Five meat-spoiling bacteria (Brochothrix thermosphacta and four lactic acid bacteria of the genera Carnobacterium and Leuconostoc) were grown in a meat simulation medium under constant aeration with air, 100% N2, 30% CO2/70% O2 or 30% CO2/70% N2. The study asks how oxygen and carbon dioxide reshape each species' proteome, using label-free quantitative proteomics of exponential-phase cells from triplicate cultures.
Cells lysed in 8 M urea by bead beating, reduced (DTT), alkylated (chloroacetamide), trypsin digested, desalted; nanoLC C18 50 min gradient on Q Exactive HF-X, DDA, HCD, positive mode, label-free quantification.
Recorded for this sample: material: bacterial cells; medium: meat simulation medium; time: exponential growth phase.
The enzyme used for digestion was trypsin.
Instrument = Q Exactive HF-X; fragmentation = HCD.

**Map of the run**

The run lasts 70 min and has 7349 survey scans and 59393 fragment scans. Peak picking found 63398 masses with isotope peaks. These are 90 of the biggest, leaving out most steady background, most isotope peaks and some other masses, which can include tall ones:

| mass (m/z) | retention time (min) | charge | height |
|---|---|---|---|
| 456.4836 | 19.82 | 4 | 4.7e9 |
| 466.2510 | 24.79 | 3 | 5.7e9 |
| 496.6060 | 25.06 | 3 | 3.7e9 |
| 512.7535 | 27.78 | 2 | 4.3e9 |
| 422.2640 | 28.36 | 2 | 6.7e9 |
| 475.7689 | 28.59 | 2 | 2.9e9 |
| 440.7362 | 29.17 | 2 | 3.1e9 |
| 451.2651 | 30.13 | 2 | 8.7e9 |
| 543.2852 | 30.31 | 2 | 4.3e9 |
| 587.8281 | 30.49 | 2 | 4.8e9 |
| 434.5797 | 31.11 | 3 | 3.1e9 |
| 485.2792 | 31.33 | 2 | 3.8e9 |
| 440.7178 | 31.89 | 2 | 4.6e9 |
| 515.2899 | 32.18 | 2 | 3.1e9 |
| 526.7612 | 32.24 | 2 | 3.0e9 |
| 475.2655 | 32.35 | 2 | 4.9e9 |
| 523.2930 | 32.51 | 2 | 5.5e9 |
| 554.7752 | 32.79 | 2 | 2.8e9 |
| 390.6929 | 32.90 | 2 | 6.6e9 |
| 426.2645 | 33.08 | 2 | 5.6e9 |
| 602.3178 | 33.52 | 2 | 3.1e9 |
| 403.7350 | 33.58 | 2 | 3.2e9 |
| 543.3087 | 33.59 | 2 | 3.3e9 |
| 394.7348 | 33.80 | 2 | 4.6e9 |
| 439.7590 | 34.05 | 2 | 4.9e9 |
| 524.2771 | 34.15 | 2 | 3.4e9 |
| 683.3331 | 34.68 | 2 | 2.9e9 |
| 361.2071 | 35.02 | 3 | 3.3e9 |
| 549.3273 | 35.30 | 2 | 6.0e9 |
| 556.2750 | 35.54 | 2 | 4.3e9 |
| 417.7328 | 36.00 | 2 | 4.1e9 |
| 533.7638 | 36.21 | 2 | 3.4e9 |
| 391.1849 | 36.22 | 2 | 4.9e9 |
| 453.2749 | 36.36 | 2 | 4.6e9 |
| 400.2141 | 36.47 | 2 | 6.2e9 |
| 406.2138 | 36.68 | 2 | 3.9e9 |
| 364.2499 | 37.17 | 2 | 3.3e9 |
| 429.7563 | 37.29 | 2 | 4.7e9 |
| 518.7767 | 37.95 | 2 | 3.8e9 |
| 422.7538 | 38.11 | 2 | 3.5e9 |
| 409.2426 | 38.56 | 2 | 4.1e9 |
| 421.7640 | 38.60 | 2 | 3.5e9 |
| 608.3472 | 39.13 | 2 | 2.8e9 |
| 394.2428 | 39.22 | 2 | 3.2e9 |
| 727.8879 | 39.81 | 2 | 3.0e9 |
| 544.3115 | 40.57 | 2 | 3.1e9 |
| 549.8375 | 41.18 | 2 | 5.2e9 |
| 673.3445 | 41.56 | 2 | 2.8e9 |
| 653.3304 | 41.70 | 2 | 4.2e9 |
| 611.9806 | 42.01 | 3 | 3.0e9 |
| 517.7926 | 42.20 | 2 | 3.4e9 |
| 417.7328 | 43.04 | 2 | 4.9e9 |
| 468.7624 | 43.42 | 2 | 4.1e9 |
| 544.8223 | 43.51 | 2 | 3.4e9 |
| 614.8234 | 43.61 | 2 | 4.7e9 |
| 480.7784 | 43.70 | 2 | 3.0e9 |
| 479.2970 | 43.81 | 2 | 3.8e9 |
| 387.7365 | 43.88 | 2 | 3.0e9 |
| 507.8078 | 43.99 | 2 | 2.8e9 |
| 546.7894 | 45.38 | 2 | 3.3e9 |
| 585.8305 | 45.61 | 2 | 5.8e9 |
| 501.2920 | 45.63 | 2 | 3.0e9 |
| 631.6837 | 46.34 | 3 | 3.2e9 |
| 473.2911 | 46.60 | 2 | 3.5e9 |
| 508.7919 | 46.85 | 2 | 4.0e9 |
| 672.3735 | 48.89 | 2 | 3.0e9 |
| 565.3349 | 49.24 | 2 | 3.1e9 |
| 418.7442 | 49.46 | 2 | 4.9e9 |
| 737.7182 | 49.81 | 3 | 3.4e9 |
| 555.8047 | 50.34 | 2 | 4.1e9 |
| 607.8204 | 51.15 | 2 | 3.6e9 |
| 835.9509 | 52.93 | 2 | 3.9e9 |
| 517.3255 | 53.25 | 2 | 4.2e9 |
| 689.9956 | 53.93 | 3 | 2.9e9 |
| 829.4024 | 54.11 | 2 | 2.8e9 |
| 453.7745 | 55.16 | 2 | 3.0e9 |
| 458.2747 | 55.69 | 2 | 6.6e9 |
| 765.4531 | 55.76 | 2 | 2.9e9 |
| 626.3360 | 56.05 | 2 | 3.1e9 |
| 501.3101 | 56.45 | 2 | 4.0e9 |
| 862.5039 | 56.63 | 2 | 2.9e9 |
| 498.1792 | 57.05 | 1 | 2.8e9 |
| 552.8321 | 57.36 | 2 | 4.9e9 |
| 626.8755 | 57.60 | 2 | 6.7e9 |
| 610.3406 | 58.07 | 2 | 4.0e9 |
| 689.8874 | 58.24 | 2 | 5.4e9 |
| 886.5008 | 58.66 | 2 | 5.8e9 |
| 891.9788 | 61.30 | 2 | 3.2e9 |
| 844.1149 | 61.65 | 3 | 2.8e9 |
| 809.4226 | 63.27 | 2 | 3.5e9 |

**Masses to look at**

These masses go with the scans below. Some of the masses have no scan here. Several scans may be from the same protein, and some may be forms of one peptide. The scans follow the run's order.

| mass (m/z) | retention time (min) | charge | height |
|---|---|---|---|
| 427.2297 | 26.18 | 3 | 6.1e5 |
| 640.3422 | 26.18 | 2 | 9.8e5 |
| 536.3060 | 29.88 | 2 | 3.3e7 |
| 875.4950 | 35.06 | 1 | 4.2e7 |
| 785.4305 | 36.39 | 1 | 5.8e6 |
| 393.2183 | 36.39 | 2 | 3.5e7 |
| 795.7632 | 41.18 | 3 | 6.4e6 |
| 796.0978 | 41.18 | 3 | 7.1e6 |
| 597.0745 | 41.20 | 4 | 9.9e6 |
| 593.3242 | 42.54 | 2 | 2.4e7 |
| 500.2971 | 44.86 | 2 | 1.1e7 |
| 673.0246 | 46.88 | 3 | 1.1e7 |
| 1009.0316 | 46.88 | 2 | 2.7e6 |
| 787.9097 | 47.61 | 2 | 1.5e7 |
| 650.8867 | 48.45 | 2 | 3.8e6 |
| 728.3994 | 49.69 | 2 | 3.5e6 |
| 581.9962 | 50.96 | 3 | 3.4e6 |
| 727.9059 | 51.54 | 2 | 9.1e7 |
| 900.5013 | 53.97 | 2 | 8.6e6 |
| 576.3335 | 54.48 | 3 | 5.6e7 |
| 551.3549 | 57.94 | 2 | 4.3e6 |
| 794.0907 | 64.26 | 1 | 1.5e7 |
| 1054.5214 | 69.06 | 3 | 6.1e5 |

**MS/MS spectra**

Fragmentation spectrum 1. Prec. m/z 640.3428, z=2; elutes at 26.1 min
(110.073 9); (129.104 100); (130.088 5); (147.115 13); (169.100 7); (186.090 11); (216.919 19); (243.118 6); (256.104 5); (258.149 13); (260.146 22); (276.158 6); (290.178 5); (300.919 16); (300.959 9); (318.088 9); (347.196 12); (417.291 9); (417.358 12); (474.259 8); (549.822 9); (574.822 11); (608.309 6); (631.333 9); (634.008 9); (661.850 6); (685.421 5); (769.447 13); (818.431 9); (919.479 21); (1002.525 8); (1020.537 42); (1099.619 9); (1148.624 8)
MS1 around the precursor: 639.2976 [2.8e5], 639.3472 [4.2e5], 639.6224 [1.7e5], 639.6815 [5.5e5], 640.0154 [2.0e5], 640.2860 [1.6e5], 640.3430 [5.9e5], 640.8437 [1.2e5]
Possible peptides: {"MKTTTEQIAEK": "99%"}
Annotated peaks:
y1-H2O	129.104
y9	1020.537
b2	260.146
y8	919.479
y2-H2O	258.149
y1	147.115
y3	347.196
y10++	574.822
y7	818.431
prec-H2O++	631.333
y10	1148.624
y9-H2O	1002.525
y2	276.158
b2-NH3	243.118
y1-NH3	130.088

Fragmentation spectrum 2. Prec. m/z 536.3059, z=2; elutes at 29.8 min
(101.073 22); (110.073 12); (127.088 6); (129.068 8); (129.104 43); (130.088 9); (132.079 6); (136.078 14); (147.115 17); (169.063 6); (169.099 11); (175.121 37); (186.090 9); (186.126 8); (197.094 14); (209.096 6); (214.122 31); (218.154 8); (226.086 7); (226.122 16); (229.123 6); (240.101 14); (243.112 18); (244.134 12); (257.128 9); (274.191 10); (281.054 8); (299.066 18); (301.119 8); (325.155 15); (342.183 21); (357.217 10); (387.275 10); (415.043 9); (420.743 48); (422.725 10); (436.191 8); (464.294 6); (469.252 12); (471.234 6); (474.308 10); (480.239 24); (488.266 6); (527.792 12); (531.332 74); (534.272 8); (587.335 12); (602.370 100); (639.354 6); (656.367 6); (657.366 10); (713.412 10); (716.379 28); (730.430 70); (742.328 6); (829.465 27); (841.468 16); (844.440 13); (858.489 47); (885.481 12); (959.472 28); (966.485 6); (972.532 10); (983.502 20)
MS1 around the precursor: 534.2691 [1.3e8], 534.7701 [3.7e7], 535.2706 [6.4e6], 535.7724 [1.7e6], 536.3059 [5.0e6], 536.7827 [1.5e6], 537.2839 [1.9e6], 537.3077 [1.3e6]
Possible peptides: {"VNQQAGSLVR": "99%"}
Annotated peaks:
y6	602.370
y5	531.332
y7	730.430
y8-H2O++	420.743
y8	858.489
y1	175.121
b2	214.122
imm(Q)	101.073
b3	342.183
int NQ	243.112
y8-NH3	841.468
b3-NH3	325.155
b2-NH3	197.094
prec-NH3++	527.792
int GSLV	357.217
y3	387.275
y9	972.532
y4	474.308
y2	274.191
int QQ	257.128
a2	186.126
int AG	129.068

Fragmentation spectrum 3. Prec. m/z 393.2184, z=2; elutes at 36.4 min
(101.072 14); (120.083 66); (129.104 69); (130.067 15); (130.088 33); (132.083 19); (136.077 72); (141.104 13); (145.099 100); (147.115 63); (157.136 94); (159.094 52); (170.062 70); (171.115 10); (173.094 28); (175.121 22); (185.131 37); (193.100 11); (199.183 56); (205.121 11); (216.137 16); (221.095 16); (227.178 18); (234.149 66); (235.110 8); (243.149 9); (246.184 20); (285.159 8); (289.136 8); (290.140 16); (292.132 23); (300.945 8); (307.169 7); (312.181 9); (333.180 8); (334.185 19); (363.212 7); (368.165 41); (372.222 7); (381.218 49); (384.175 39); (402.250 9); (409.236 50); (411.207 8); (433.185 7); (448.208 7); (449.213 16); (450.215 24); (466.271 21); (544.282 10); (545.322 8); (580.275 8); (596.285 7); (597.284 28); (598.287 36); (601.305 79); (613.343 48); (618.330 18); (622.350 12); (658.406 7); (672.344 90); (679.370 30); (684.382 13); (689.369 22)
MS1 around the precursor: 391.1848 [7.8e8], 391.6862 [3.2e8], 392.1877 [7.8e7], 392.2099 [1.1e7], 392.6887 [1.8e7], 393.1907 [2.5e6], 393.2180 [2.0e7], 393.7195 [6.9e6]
Possible peptides: {"LAGYFSK": "99%"}
Annotated peaks:
a2	157.136
y6	672.344
y5	601.305
imm(Y)	136.077
y1-H2O	129.104
imm(F)	120.083
y2	234.149
y1	147.115
y3	381.218
int GYF	368.165
b2	185.131
y1-NH3	130.088
int AGY	292.132
y2-H2O	216.137
y4	544.282

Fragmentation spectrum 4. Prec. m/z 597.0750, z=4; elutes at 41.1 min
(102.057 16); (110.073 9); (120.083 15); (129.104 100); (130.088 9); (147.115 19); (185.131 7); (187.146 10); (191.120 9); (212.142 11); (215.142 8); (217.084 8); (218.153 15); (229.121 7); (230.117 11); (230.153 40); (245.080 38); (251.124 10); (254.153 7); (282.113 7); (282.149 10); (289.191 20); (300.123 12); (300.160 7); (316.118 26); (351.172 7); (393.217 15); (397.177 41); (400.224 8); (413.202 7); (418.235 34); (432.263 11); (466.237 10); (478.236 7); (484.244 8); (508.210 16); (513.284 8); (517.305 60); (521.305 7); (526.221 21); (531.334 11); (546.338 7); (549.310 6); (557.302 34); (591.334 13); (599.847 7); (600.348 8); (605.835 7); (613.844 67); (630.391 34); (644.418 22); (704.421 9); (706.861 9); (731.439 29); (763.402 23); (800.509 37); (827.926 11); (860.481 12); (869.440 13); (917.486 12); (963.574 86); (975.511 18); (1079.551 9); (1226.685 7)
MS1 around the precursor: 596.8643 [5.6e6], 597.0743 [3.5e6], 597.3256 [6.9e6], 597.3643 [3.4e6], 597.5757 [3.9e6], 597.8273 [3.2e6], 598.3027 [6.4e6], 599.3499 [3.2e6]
Possible peptides: {"IPGSHVIIHSANPSDETLVEAAK": "99%"}
Annotated peaks:
y1-H2O	129.104
b12++	613.844
y5	517.305
y6	630.391
y4	418.235
y7	731.439
b15++	763.402
y3	289.191
y1	147.115
y9	975.511
imm(E)	102.057
y2	218.153
b6	591.334
b17-H2O++	869.440
int PSD	300.123
y8	860.481
b16++	827.926
int VEA-H2O	282.149
imm(H)	110.073
y21-NH3++	1079.551
y1-NH3	130.088
b7	704.421
y4-H2O	400.224
b12	1226.685
b10++	521.305
int VEA	300.160
int PSD-H2O	282.113
Likely also present: TKYGVLVGSIR/2 at m/z 596.86, with b2 230.153, b3 393.217, y4 432.263, y5 531.334, b5 549.310, y6 644.418, y8 800.509, y9 963.574

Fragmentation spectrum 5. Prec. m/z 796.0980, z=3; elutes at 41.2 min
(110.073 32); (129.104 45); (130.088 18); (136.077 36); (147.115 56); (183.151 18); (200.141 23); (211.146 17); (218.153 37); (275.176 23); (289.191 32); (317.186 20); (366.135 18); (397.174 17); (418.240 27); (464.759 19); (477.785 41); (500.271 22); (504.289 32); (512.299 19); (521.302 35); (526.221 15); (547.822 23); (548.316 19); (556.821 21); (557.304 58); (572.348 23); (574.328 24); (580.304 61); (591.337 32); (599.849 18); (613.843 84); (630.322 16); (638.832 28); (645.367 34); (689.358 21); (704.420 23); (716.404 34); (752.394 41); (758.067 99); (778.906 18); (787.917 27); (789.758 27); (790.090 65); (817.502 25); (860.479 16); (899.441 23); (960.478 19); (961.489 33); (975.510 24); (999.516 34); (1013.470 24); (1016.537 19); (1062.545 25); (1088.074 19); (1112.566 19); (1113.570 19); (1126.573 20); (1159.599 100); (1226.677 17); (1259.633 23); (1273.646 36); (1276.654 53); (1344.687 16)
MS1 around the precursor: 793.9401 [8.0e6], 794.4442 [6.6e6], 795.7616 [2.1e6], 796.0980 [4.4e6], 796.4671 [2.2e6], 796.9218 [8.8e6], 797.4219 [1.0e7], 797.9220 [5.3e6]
Possible peptides: {"IPGSHVIIHSANPSDETLVEAAK as its M+1 isotope": "99%"}
Annotated peaks:
y11	1159.599
y22+++	758.067
b12++	613.843
prec-NH3+++	790.090
y11++	580.304
y1	147.115
y1-H2O	129.104
b9++	477.785
y2	218.153
y12	1273.646
b10++	521.302
imm(H)	110.073
y3	289.191
b6	591.337
prec-H2O+++	789.758
b8	817.502
y10	1062.545
y9	975.510
b7	704.420
y2-H2O	200.141
b11++	556.821
b10-H2O++	512.299
y21++	1088.074
a2	183.151
y1-NH3	130.088
b2	211.146
b12	1226.677
y8	860.479
y13	1344.687

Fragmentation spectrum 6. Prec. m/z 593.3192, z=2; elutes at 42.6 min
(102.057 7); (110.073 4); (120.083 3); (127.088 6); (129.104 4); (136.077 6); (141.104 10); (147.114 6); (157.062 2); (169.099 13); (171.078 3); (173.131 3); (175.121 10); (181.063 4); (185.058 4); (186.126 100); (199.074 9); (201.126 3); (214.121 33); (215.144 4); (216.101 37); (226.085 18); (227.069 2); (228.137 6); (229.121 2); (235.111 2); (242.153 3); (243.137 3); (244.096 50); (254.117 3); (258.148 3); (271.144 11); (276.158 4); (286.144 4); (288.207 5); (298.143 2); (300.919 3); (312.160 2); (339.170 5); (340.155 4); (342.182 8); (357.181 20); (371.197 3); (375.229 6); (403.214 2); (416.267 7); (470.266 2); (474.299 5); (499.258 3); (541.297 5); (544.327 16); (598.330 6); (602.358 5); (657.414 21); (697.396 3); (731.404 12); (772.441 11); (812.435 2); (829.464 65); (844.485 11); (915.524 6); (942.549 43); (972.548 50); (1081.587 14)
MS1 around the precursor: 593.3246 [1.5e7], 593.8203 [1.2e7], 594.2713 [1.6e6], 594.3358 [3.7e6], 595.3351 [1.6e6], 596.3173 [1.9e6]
Possible peptides: {"NELGDIQQIR": "90%"}
Annotated peaks:
y7	829.464
b2	244.096
y8	942.549
a2	216.101
y5	657.414
b3	357.181
b2-H2O	226.085
y4	544.327
y6	772.441
y1	175.121
imm(E)	102.057
y3	416.267
b3-H2O	339.170
y2	288.207
int EL-CO	215.144
int LGD	286.144
b3-NH3	340.155
int IQ	242.153
int EL	243.137
int DI-CO	201.126
y7-NH3	812.435
b2-NH3	227.069
int DI	229.121
Likely also present: NVGAIEQVVEK/2 at m/z 593.34, with y1 147.114, b2 214.121, b3 271.144, y2 276.158, b4 342.182, y3 375.229, y4 474.299, y5 602.358, y6 731.404, y7 844.485, y8 915.524, y9 972.548

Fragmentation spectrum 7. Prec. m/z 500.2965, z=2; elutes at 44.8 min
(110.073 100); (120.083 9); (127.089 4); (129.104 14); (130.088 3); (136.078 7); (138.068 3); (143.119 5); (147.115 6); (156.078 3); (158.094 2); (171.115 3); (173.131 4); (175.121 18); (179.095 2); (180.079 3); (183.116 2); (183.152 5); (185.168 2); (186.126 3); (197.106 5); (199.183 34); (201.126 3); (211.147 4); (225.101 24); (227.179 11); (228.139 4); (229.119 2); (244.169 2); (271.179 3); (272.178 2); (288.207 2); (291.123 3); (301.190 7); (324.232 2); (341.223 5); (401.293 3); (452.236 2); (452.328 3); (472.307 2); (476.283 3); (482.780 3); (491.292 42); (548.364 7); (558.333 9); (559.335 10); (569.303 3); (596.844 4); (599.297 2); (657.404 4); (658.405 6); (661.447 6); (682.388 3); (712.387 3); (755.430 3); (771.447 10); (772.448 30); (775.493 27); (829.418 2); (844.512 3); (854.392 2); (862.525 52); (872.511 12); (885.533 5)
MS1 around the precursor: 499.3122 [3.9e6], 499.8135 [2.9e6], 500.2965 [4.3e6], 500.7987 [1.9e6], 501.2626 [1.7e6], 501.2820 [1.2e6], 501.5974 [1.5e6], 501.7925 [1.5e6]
Possible peptides: {"HSNLFLIR": "99%"}
Annotated peaks:
imm(H)	110.073
y7	862.525
prec-H2O++	491.292
y6	775.493
b2	225.101
y1	175.121
imm(F)	120.083
y4	548.364
y5	661.447
a2	197.106
int NL	228.139
y7-H2O	844.512
b6	712.387
y2-NH3	271.179
y3	401.293
b5	599.297
y2	288.207
y1-NH3	158.094
Likely also present: LLNVSGIGPK/2 at m/z 499.31, with y1 147.115, b2 227.179, y2 244.169, y3 301.190, b3 341.223, y6 558.333, y7 657.404, y8 771.447

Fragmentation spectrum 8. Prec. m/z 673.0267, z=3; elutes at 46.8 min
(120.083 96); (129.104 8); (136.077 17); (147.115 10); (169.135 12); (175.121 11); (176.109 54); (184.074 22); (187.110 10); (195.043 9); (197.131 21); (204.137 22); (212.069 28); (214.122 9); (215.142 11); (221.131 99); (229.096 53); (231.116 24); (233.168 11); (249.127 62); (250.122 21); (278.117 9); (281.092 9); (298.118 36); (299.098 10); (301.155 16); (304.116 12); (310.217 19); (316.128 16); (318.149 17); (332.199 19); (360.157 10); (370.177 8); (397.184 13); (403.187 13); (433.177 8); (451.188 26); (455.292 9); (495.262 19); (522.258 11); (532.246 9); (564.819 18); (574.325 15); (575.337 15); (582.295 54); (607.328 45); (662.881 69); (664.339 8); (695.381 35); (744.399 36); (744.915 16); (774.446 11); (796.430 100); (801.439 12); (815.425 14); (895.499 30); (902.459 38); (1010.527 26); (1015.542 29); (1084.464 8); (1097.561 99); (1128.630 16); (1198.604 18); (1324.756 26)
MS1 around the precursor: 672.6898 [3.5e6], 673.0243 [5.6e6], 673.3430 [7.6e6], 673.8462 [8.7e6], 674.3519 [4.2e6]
Possible peptides: {"NNSVNYPVLLSAHPTYAR as its M+1 isotope": "99%"}
Annotated peaks:
y12++	662.881
b2	229.096
y5	607.328
y8	902.459
b3-H2O	298.118
y9	1015.542
b2-NH3	212.069
y12	1324.756
int PVL	310.217
y10++	564.819
imm(Y)	136.077
int NSV	301.155
y10	1128.630
b3	316.128
y7	815.425
b4-H2O	397.184
y14++	801.439
y1	175.121

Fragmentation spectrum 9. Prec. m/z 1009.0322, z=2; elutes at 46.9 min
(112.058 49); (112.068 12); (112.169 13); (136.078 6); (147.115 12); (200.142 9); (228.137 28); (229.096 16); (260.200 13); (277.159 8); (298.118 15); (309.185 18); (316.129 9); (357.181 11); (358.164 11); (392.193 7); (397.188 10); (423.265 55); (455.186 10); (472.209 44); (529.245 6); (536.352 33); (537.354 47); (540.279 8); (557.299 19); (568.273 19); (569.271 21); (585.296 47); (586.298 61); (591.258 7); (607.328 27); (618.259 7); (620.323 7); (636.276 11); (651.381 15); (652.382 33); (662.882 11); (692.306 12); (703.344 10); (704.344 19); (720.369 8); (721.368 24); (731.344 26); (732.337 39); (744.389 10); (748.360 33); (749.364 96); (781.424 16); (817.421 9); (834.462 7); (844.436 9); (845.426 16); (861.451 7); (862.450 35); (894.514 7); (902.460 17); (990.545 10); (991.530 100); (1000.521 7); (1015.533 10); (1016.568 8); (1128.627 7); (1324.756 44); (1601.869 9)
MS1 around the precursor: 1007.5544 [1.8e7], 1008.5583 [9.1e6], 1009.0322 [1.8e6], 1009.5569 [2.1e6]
Possible peptides: {"NNSVNYPVLLSAHPTYAR as its M+1 isotope": "99%"}
Annotated peaks:
y12	1324.756
y5	607.328
y8	902.460
b2	229.096
b3-H2O	298.118
b6	692.306
y12++	662.882
y6	744.389
b4-H2O	397.188
y14	1601.869
b3	316.129
y10	1128.627
b5	529.245
imm(Y)	136.078

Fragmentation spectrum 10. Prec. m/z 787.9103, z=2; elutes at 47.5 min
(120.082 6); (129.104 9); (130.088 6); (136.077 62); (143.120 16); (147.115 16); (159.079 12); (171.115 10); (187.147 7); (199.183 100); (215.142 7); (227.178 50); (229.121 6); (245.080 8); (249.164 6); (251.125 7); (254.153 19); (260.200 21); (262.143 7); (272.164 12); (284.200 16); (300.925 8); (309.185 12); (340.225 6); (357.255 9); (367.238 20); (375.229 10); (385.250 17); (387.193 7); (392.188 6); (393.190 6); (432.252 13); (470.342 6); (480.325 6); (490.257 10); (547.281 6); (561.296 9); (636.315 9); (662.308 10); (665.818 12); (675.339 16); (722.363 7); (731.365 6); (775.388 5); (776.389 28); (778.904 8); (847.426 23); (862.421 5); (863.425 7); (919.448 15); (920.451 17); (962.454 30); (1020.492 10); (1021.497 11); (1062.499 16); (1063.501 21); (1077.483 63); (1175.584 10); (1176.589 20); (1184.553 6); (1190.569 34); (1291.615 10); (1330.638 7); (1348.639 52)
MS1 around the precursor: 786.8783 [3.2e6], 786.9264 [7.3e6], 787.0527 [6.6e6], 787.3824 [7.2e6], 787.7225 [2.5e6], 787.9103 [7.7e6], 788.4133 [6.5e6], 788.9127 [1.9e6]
Possible peptides: {"LLGTLDDATNADDLK": "99%"}
Annotated peaks:
a2	199.183
y10	1077.483
y13	1348.639
b2	227.178
y11	1190.569
y9	962.454
y7	776.389
y8	847.426
y2	260.200
b4-H2O	367.238
int LGT-H2O	254.153
b4	385.250
b3	284.200
y1	147.115
y6	675.339
int GT	159.079
y13-H2O++	665.818
int LGT	272.164
y3	375.229
y12	1291.615
y4	490.257
y5	561.296
y1-H2O	129.104
a4	357.255
prec-H2O++	778.904
int GTLD	387.193
int TL	215.142
int TL-CO	187.147
y14-H2O++	722.363
y13-H2O	1330.638
b5-H2O	480.325
y14++	731.365
int LD	229.121
y1-NH3	130.088
Likely also present: AVQEAHPDVDIYTGSLDDGLDK/3 at m/z 786.72, with b2 171.115, y2 262.143, y4 432.252, y5 547.281, b6 636.315, y6 662.308, y7 775.388, y8 862.421, y9 919.448, y10 1020.492, b10 1062.499, b11 1175.584

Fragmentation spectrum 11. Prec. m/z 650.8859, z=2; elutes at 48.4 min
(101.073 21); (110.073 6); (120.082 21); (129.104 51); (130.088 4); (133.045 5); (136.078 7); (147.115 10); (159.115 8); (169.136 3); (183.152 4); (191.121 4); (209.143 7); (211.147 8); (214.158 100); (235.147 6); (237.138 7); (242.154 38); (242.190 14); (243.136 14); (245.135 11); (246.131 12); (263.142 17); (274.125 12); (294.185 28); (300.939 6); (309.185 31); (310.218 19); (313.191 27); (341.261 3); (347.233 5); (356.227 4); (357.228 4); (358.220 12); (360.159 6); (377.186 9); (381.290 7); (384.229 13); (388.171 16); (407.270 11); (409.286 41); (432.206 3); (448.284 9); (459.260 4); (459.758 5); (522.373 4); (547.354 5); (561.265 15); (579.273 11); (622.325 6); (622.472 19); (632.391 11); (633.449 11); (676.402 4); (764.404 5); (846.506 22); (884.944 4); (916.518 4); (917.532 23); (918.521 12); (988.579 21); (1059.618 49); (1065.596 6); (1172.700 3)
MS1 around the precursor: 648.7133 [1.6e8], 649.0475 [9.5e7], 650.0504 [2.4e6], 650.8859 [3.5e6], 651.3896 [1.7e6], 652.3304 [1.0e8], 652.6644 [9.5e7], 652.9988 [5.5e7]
Possible peptides: no reliable match

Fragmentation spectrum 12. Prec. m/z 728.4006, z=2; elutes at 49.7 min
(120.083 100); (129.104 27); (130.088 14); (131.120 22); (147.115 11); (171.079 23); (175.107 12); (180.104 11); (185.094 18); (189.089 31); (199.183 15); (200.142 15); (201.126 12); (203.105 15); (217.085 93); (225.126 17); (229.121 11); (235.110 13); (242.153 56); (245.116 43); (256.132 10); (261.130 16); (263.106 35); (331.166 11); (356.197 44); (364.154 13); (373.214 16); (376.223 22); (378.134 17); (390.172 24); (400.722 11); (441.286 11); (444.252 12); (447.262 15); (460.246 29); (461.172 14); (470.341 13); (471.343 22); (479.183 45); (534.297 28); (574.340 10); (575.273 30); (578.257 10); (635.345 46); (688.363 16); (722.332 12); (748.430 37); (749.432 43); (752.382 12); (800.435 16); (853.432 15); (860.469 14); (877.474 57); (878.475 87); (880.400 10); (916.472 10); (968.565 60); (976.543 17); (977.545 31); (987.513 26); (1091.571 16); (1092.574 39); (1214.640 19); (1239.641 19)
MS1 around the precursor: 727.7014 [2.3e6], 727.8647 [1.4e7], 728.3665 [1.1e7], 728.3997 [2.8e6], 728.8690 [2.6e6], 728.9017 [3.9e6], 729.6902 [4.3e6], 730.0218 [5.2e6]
Possible peptides: {"LQNIADIIN[Deamidated]SKPE": "99%"}
Annotated peaks:
b2	242.153
b3	356.197
y2	245.116
y5	575.273
y4	460.246
y9	987.513
y11	1214.640
b2-NH3	225.126
y6	688.363
y3	373.214
y8	916.472

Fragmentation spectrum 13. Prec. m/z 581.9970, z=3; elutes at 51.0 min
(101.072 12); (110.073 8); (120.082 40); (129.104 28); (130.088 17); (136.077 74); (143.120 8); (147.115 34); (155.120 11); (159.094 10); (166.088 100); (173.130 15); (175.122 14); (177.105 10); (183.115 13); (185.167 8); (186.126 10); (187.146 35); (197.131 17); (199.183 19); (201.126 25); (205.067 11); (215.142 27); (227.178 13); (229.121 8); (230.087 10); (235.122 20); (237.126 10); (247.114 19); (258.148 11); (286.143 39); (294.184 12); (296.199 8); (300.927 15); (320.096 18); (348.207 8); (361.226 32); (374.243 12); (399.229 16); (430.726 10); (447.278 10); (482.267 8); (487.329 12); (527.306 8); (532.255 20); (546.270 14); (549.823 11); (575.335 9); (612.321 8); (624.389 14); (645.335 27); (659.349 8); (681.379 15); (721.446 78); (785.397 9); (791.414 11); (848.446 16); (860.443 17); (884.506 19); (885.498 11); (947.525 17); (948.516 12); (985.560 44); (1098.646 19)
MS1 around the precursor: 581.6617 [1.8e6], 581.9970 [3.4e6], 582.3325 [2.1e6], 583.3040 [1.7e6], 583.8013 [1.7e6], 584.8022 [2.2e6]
Possible peptides: {"VM[Oxidation]GDLLITYPHLVQK as its M+1 isotope": "99%"}
Annotated peaks:
y6	721.446
imm(Y)	136.077
y8	985.560
int GDL	286.143
y1	147.115
y6++	361.226
y1-H2O	129.104
b6	645.335
b5	532.255
b2	247.114
y9	1098.646
y7	884.506
int M[Oxidation]GD	320.096
y1-NH3	130.088
int GDLL	399.229
y5	624.389
b2-CH4SO	183.115
imm(Q)	101.072
y3	374.243
y4	487.329
y2-NH3	258.148
y9++	549.823
int PHLV	447.278
int PHLVQ	575.335
imm(H)	110.073
int PHL	348.207

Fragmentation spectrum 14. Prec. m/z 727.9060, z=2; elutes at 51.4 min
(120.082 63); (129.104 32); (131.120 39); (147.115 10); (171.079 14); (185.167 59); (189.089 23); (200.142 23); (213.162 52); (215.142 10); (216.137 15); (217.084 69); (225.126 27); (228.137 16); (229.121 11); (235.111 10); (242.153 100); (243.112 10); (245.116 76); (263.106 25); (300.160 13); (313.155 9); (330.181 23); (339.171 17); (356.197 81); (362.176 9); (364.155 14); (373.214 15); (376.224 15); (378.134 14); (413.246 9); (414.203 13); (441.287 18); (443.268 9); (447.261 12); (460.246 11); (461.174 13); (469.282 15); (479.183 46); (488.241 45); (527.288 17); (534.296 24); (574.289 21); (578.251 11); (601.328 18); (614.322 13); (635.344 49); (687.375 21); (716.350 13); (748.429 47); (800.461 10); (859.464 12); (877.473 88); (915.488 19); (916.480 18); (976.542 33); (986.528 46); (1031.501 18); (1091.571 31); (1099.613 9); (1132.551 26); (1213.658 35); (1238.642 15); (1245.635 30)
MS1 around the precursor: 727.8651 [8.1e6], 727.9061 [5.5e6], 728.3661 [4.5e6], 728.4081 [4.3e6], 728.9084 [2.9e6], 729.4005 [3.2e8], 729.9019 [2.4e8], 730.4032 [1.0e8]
Against scan 12, this peptide measures about 0.99 Da lighter. The peaks in common include that scan's b2, b3, y2, y3 and y4. Moved by the same mass: scan 12's y5 to 574.289, y6 to 687.375, y8 to 915.488, y9 to 986.528, y11 to 1213.658.
Possible peptides: {"LQNIADIINSKPE": "99%"}
Annotated peaks:
b2	242.153
b3	356.197
y2	245.116
y9	986.528
y11	1213.658
b2-NH3	225.126
int NSK	330.181
y6	687.375
y5	574.289
y8	915.488
a4	441.287
b3-NH3	339.171
b4	469.282
y3	373.214
int NIAD	414.203
int IAD	300.160
y4	460.246
y7	800.461
y10	1099.613
int IADI	413.246
int INSK	443.268
Likely also present: TDFDVELTSAGTAK/2 at m/z 727.86, with y1 147.115, b2 217.084, b3 364.155, y4 376.224, y5 447.261, b4 479.183, y6 534.296, b5 578.251, y7 635.344, y8 748.429, y9 877.473, y10 976.542, y11 1091.571, y12 1238.642

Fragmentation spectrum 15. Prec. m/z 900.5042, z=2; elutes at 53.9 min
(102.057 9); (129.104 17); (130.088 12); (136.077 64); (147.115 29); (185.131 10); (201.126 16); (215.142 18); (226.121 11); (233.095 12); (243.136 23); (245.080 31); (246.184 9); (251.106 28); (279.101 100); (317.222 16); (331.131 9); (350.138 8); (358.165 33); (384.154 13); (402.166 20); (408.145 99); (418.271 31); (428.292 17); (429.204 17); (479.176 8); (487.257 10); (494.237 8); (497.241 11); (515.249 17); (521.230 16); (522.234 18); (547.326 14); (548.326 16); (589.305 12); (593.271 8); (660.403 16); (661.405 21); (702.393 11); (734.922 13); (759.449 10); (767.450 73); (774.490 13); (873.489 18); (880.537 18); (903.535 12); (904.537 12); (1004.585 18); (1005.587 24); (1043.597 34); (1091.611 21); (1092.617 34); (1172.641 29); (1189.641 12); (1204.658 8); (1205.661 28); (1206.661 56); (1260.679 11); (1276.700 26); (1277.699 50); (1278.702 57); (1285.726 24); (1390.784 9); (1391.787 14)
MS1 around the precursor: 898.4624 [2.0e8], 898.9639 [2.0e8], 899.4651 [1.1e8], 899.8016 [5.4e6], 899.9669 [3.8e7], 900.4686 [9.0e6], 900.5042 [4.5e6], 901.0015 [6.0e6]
Possible peptides: {"SLMPGATYVLPPAQNLK": "90%"}
Annotated peaks:
y7	767.450
imm(Y)	136.077
y1	147.115
y8	880.537
y1-H2O	129.104
b2	201.126
y14++	734.922
y1-NH3	130.088

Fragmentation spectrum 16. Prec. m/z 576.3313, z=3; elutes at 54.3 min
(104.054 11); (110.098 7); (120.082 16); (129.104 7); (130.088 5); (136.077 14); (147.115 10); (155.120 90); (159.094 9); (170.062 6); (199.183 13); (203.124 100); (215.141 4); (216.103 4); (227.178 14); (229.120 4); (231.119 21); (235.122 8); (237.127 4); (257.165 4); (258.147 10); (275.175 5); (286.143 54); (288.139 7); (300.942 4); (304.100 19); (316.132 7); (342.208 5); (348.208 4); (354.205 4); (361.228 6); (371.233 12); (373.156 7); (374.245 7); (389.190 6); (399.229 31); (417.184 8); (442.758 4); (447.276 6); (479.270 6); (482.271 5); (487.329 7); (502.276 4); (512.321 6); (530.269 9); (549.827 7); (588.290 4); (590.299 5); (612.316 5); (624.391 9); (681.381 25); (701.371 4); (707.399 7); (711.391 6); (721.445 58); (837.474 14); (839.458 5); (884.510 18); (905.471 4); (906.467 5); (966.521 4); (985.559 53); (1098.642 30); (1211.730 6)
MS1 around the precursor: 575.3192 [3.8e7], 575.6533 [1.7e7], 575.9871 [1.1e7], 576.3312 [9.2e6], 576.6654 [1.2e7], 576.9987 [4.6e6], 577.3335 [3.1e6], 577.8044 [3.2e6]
Possible peptides: {"VMGDLLITYPHLVQK": "99%"}
Annotated peaks:
a2	203.124
y6	721.445
int GDL	286.143
y8	985.559
int GDLL	399.229
y9	1098.642
b2	231.119
int MGD	304.100
y7	884.510
int LL	227.178
imm(Y)	136.077
int LL-CO	199.183
imm(M)	104.054
y2-NH3	258.147
y1	147.115
y5	624.391
int MGDL	417.184
int PH	235.122
y1-H2O	129.104
y9++	549.827
b3	288.139
y3	374.245
y4	487.329
y10	1211.730
y6++	361.228
int PHLV	447.276
y2	275.175
y1-NH3	130.088
int DLL	342.208
int DL	229.120
int PHL	348.208
int IT	215.141
y2-H2O	257.165
y7++	442.758
Likely also present: WEGVPFYVR/2 at m/z 576.80, with b2 316.132, b3 373.156, y5 681.381, y7 837.474, y8 966.521

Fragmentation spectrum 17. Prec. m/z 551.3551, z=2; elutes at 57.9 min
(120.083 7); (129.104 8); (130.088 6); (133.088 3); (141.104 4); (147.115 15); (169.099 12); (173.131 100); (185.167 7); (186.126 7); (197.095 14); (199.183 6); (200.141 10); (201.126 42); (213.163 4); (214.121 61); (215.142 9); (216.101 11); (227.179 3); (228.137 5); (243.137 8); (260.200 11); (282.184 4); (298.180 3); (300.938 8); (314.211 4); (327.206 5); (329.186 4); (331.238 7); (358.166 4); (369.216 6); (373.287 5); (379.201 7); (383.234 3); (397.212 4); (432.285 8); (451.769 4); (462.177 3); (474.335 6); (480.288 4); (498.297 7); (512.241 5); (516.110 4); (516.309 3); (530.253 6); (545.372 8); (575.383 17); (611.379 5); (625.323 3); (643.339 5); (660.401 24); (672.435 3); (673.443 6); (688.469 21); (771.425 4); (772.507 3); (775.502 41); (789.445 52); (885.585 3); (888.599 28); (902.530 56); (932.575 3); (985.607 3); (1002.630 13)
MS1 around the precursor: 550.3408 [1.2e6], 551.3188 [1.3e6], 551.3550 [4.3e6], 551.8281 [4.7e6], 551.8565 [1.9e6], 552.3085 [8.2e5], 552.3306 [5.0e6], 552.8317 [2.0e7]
Possible peptides: {"VNLSITTLLK": "99%"}
Annotated peaks:
b2	214.121
y7	775.502
y6	688.469
y5	575.383
y1	147.115
b2-NH3	197.095
y9	1002.630
y2	260.200
y1-H2O	129.104
a2	186.126
y1-NH3	130.088
y4	474.335
b3	327.206
y3	373.287
b4-NH3	397.212
y9-NH3	985.607
Likely also present: SLIEDLTALK/2 at m/z 551.83, with b2 201.126, b3 314.211, y3 331.238, y4 432.285, y5 545.372, y6 660.401, y7 789.445, y8 902.530

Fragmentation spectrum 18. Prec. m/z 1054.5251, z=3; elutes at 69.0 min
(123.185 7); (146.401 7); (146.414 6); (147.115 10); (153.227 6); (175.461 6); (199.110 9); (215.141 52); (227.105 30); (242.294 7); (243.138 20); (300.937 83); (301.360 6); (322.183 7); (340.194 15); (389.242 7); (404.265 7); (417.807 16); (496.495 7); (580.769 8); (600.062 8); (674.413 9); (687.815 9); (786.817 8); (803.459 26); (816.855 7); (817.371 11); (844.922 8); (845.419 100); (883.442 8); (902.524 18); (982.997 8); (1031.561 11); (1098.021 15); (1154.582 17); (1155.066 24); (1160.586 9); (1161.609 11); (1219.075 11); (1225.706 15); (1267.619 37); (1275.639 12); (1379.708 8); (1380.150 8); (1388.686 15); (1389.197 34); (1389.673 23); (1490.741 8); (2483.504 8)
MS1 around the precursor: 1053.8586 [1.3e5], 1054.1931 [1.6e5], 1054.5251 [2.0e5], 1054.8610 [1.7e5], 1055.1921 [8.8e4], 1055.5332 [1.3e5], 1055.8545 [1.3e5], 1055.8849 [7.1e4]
Possible peptides: unidentified

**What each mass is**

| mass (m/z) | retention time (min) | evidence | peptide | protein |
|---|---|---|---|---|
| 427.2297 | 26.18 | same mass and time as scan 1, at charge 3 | MKTTTEQIAEK | Helix-turn-helix transcriptional regulator (A0A9Q3XTN0) |
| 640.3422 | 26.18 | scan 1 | MKTTTEQIAEK | Helix-turn-helix transcriptional regulator (A0A9Q3XTN0) |
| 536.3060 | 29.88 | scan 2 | VNQQAGSLVR | rqcH |
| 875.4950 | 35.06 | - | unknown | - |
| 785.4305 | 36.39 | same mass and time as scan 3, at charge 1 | LAGYFSK | rqcH |
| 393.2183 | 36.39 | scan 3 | LAGYFSK | rqcH |
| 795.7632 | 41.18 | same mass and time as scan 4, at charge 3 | IPGSHVIIHSANPSDETLVEAAK | rqcH |
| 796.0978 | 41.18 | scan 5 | IPGSHVIIHSANPSDETLVEAAK as its M+1 isotope | rqcH |
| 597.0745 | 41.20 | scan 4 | IPGSHVIIHSANPSDETLVEAAK | rqcH |
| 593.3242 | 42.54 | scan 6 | NELGDIQQIR | rqcH |
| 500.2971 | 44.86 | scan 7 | HSNLFLIR | rqcH |
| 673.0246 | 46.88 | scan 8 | NNSVNYPVLLSAHPTYAR as its M+1 isotope | rqcH |
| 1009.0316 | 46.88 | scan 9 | NNSVNYPVLLSAHPTYAR as its M+1 isotope | rqcH |
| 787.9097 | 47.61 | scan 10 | LLGTLDDATNADDLK | rqcH |
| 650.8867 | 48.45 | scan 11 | unknown | - |
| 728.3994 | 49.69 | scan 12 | LQNIADIIN[Deamidated]SKPE | Helix-turn-helix transcriptional regulator (A0A9Q3XTN0) |
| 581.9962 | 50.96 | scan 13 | VM[Oxidation]GDLLITYPHLVQK as its M+1 isotope | rqcH |
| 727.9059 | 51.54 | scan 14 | LQNIADIINSKPE | Helix-turn-helix transcriptional regulator (A0A9Q3XTN0) |
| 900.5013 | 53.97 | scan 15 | SLMPGATYVLPPAQNLK | rqcH |
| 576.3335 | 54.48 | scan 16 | VMGDLLITYPHLVQK | rqcH |
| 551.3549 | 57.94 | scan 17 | VNLSITTLLK | Helix-turn-helix transcriptional regulator (A0A9Q3XTN0) |
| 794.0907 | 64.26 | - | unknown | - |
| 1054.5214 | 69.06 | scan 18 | unknown | - |

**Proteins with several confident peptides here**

- Scans 1, 12, 14 and 17: 3 peptides of Helix-turn-helix transcriptional regulator (C122C_0204, A0A9Q3XTN0). These scans cover residues 1-11, 46-55 and 89-101 of its 101 residues.
- Scans 2, 3, 4, 5, 6, 7, 8, 9, 10, 13, 15 and 16: 9 peptides of Rqc2 homolog RqcH (rqcH, A0A9Q3SW77). These scans cover residues 41-58, 108-117, 126-133, 155-171, 286-295, 311-340 and 485-514 of its 565 residues.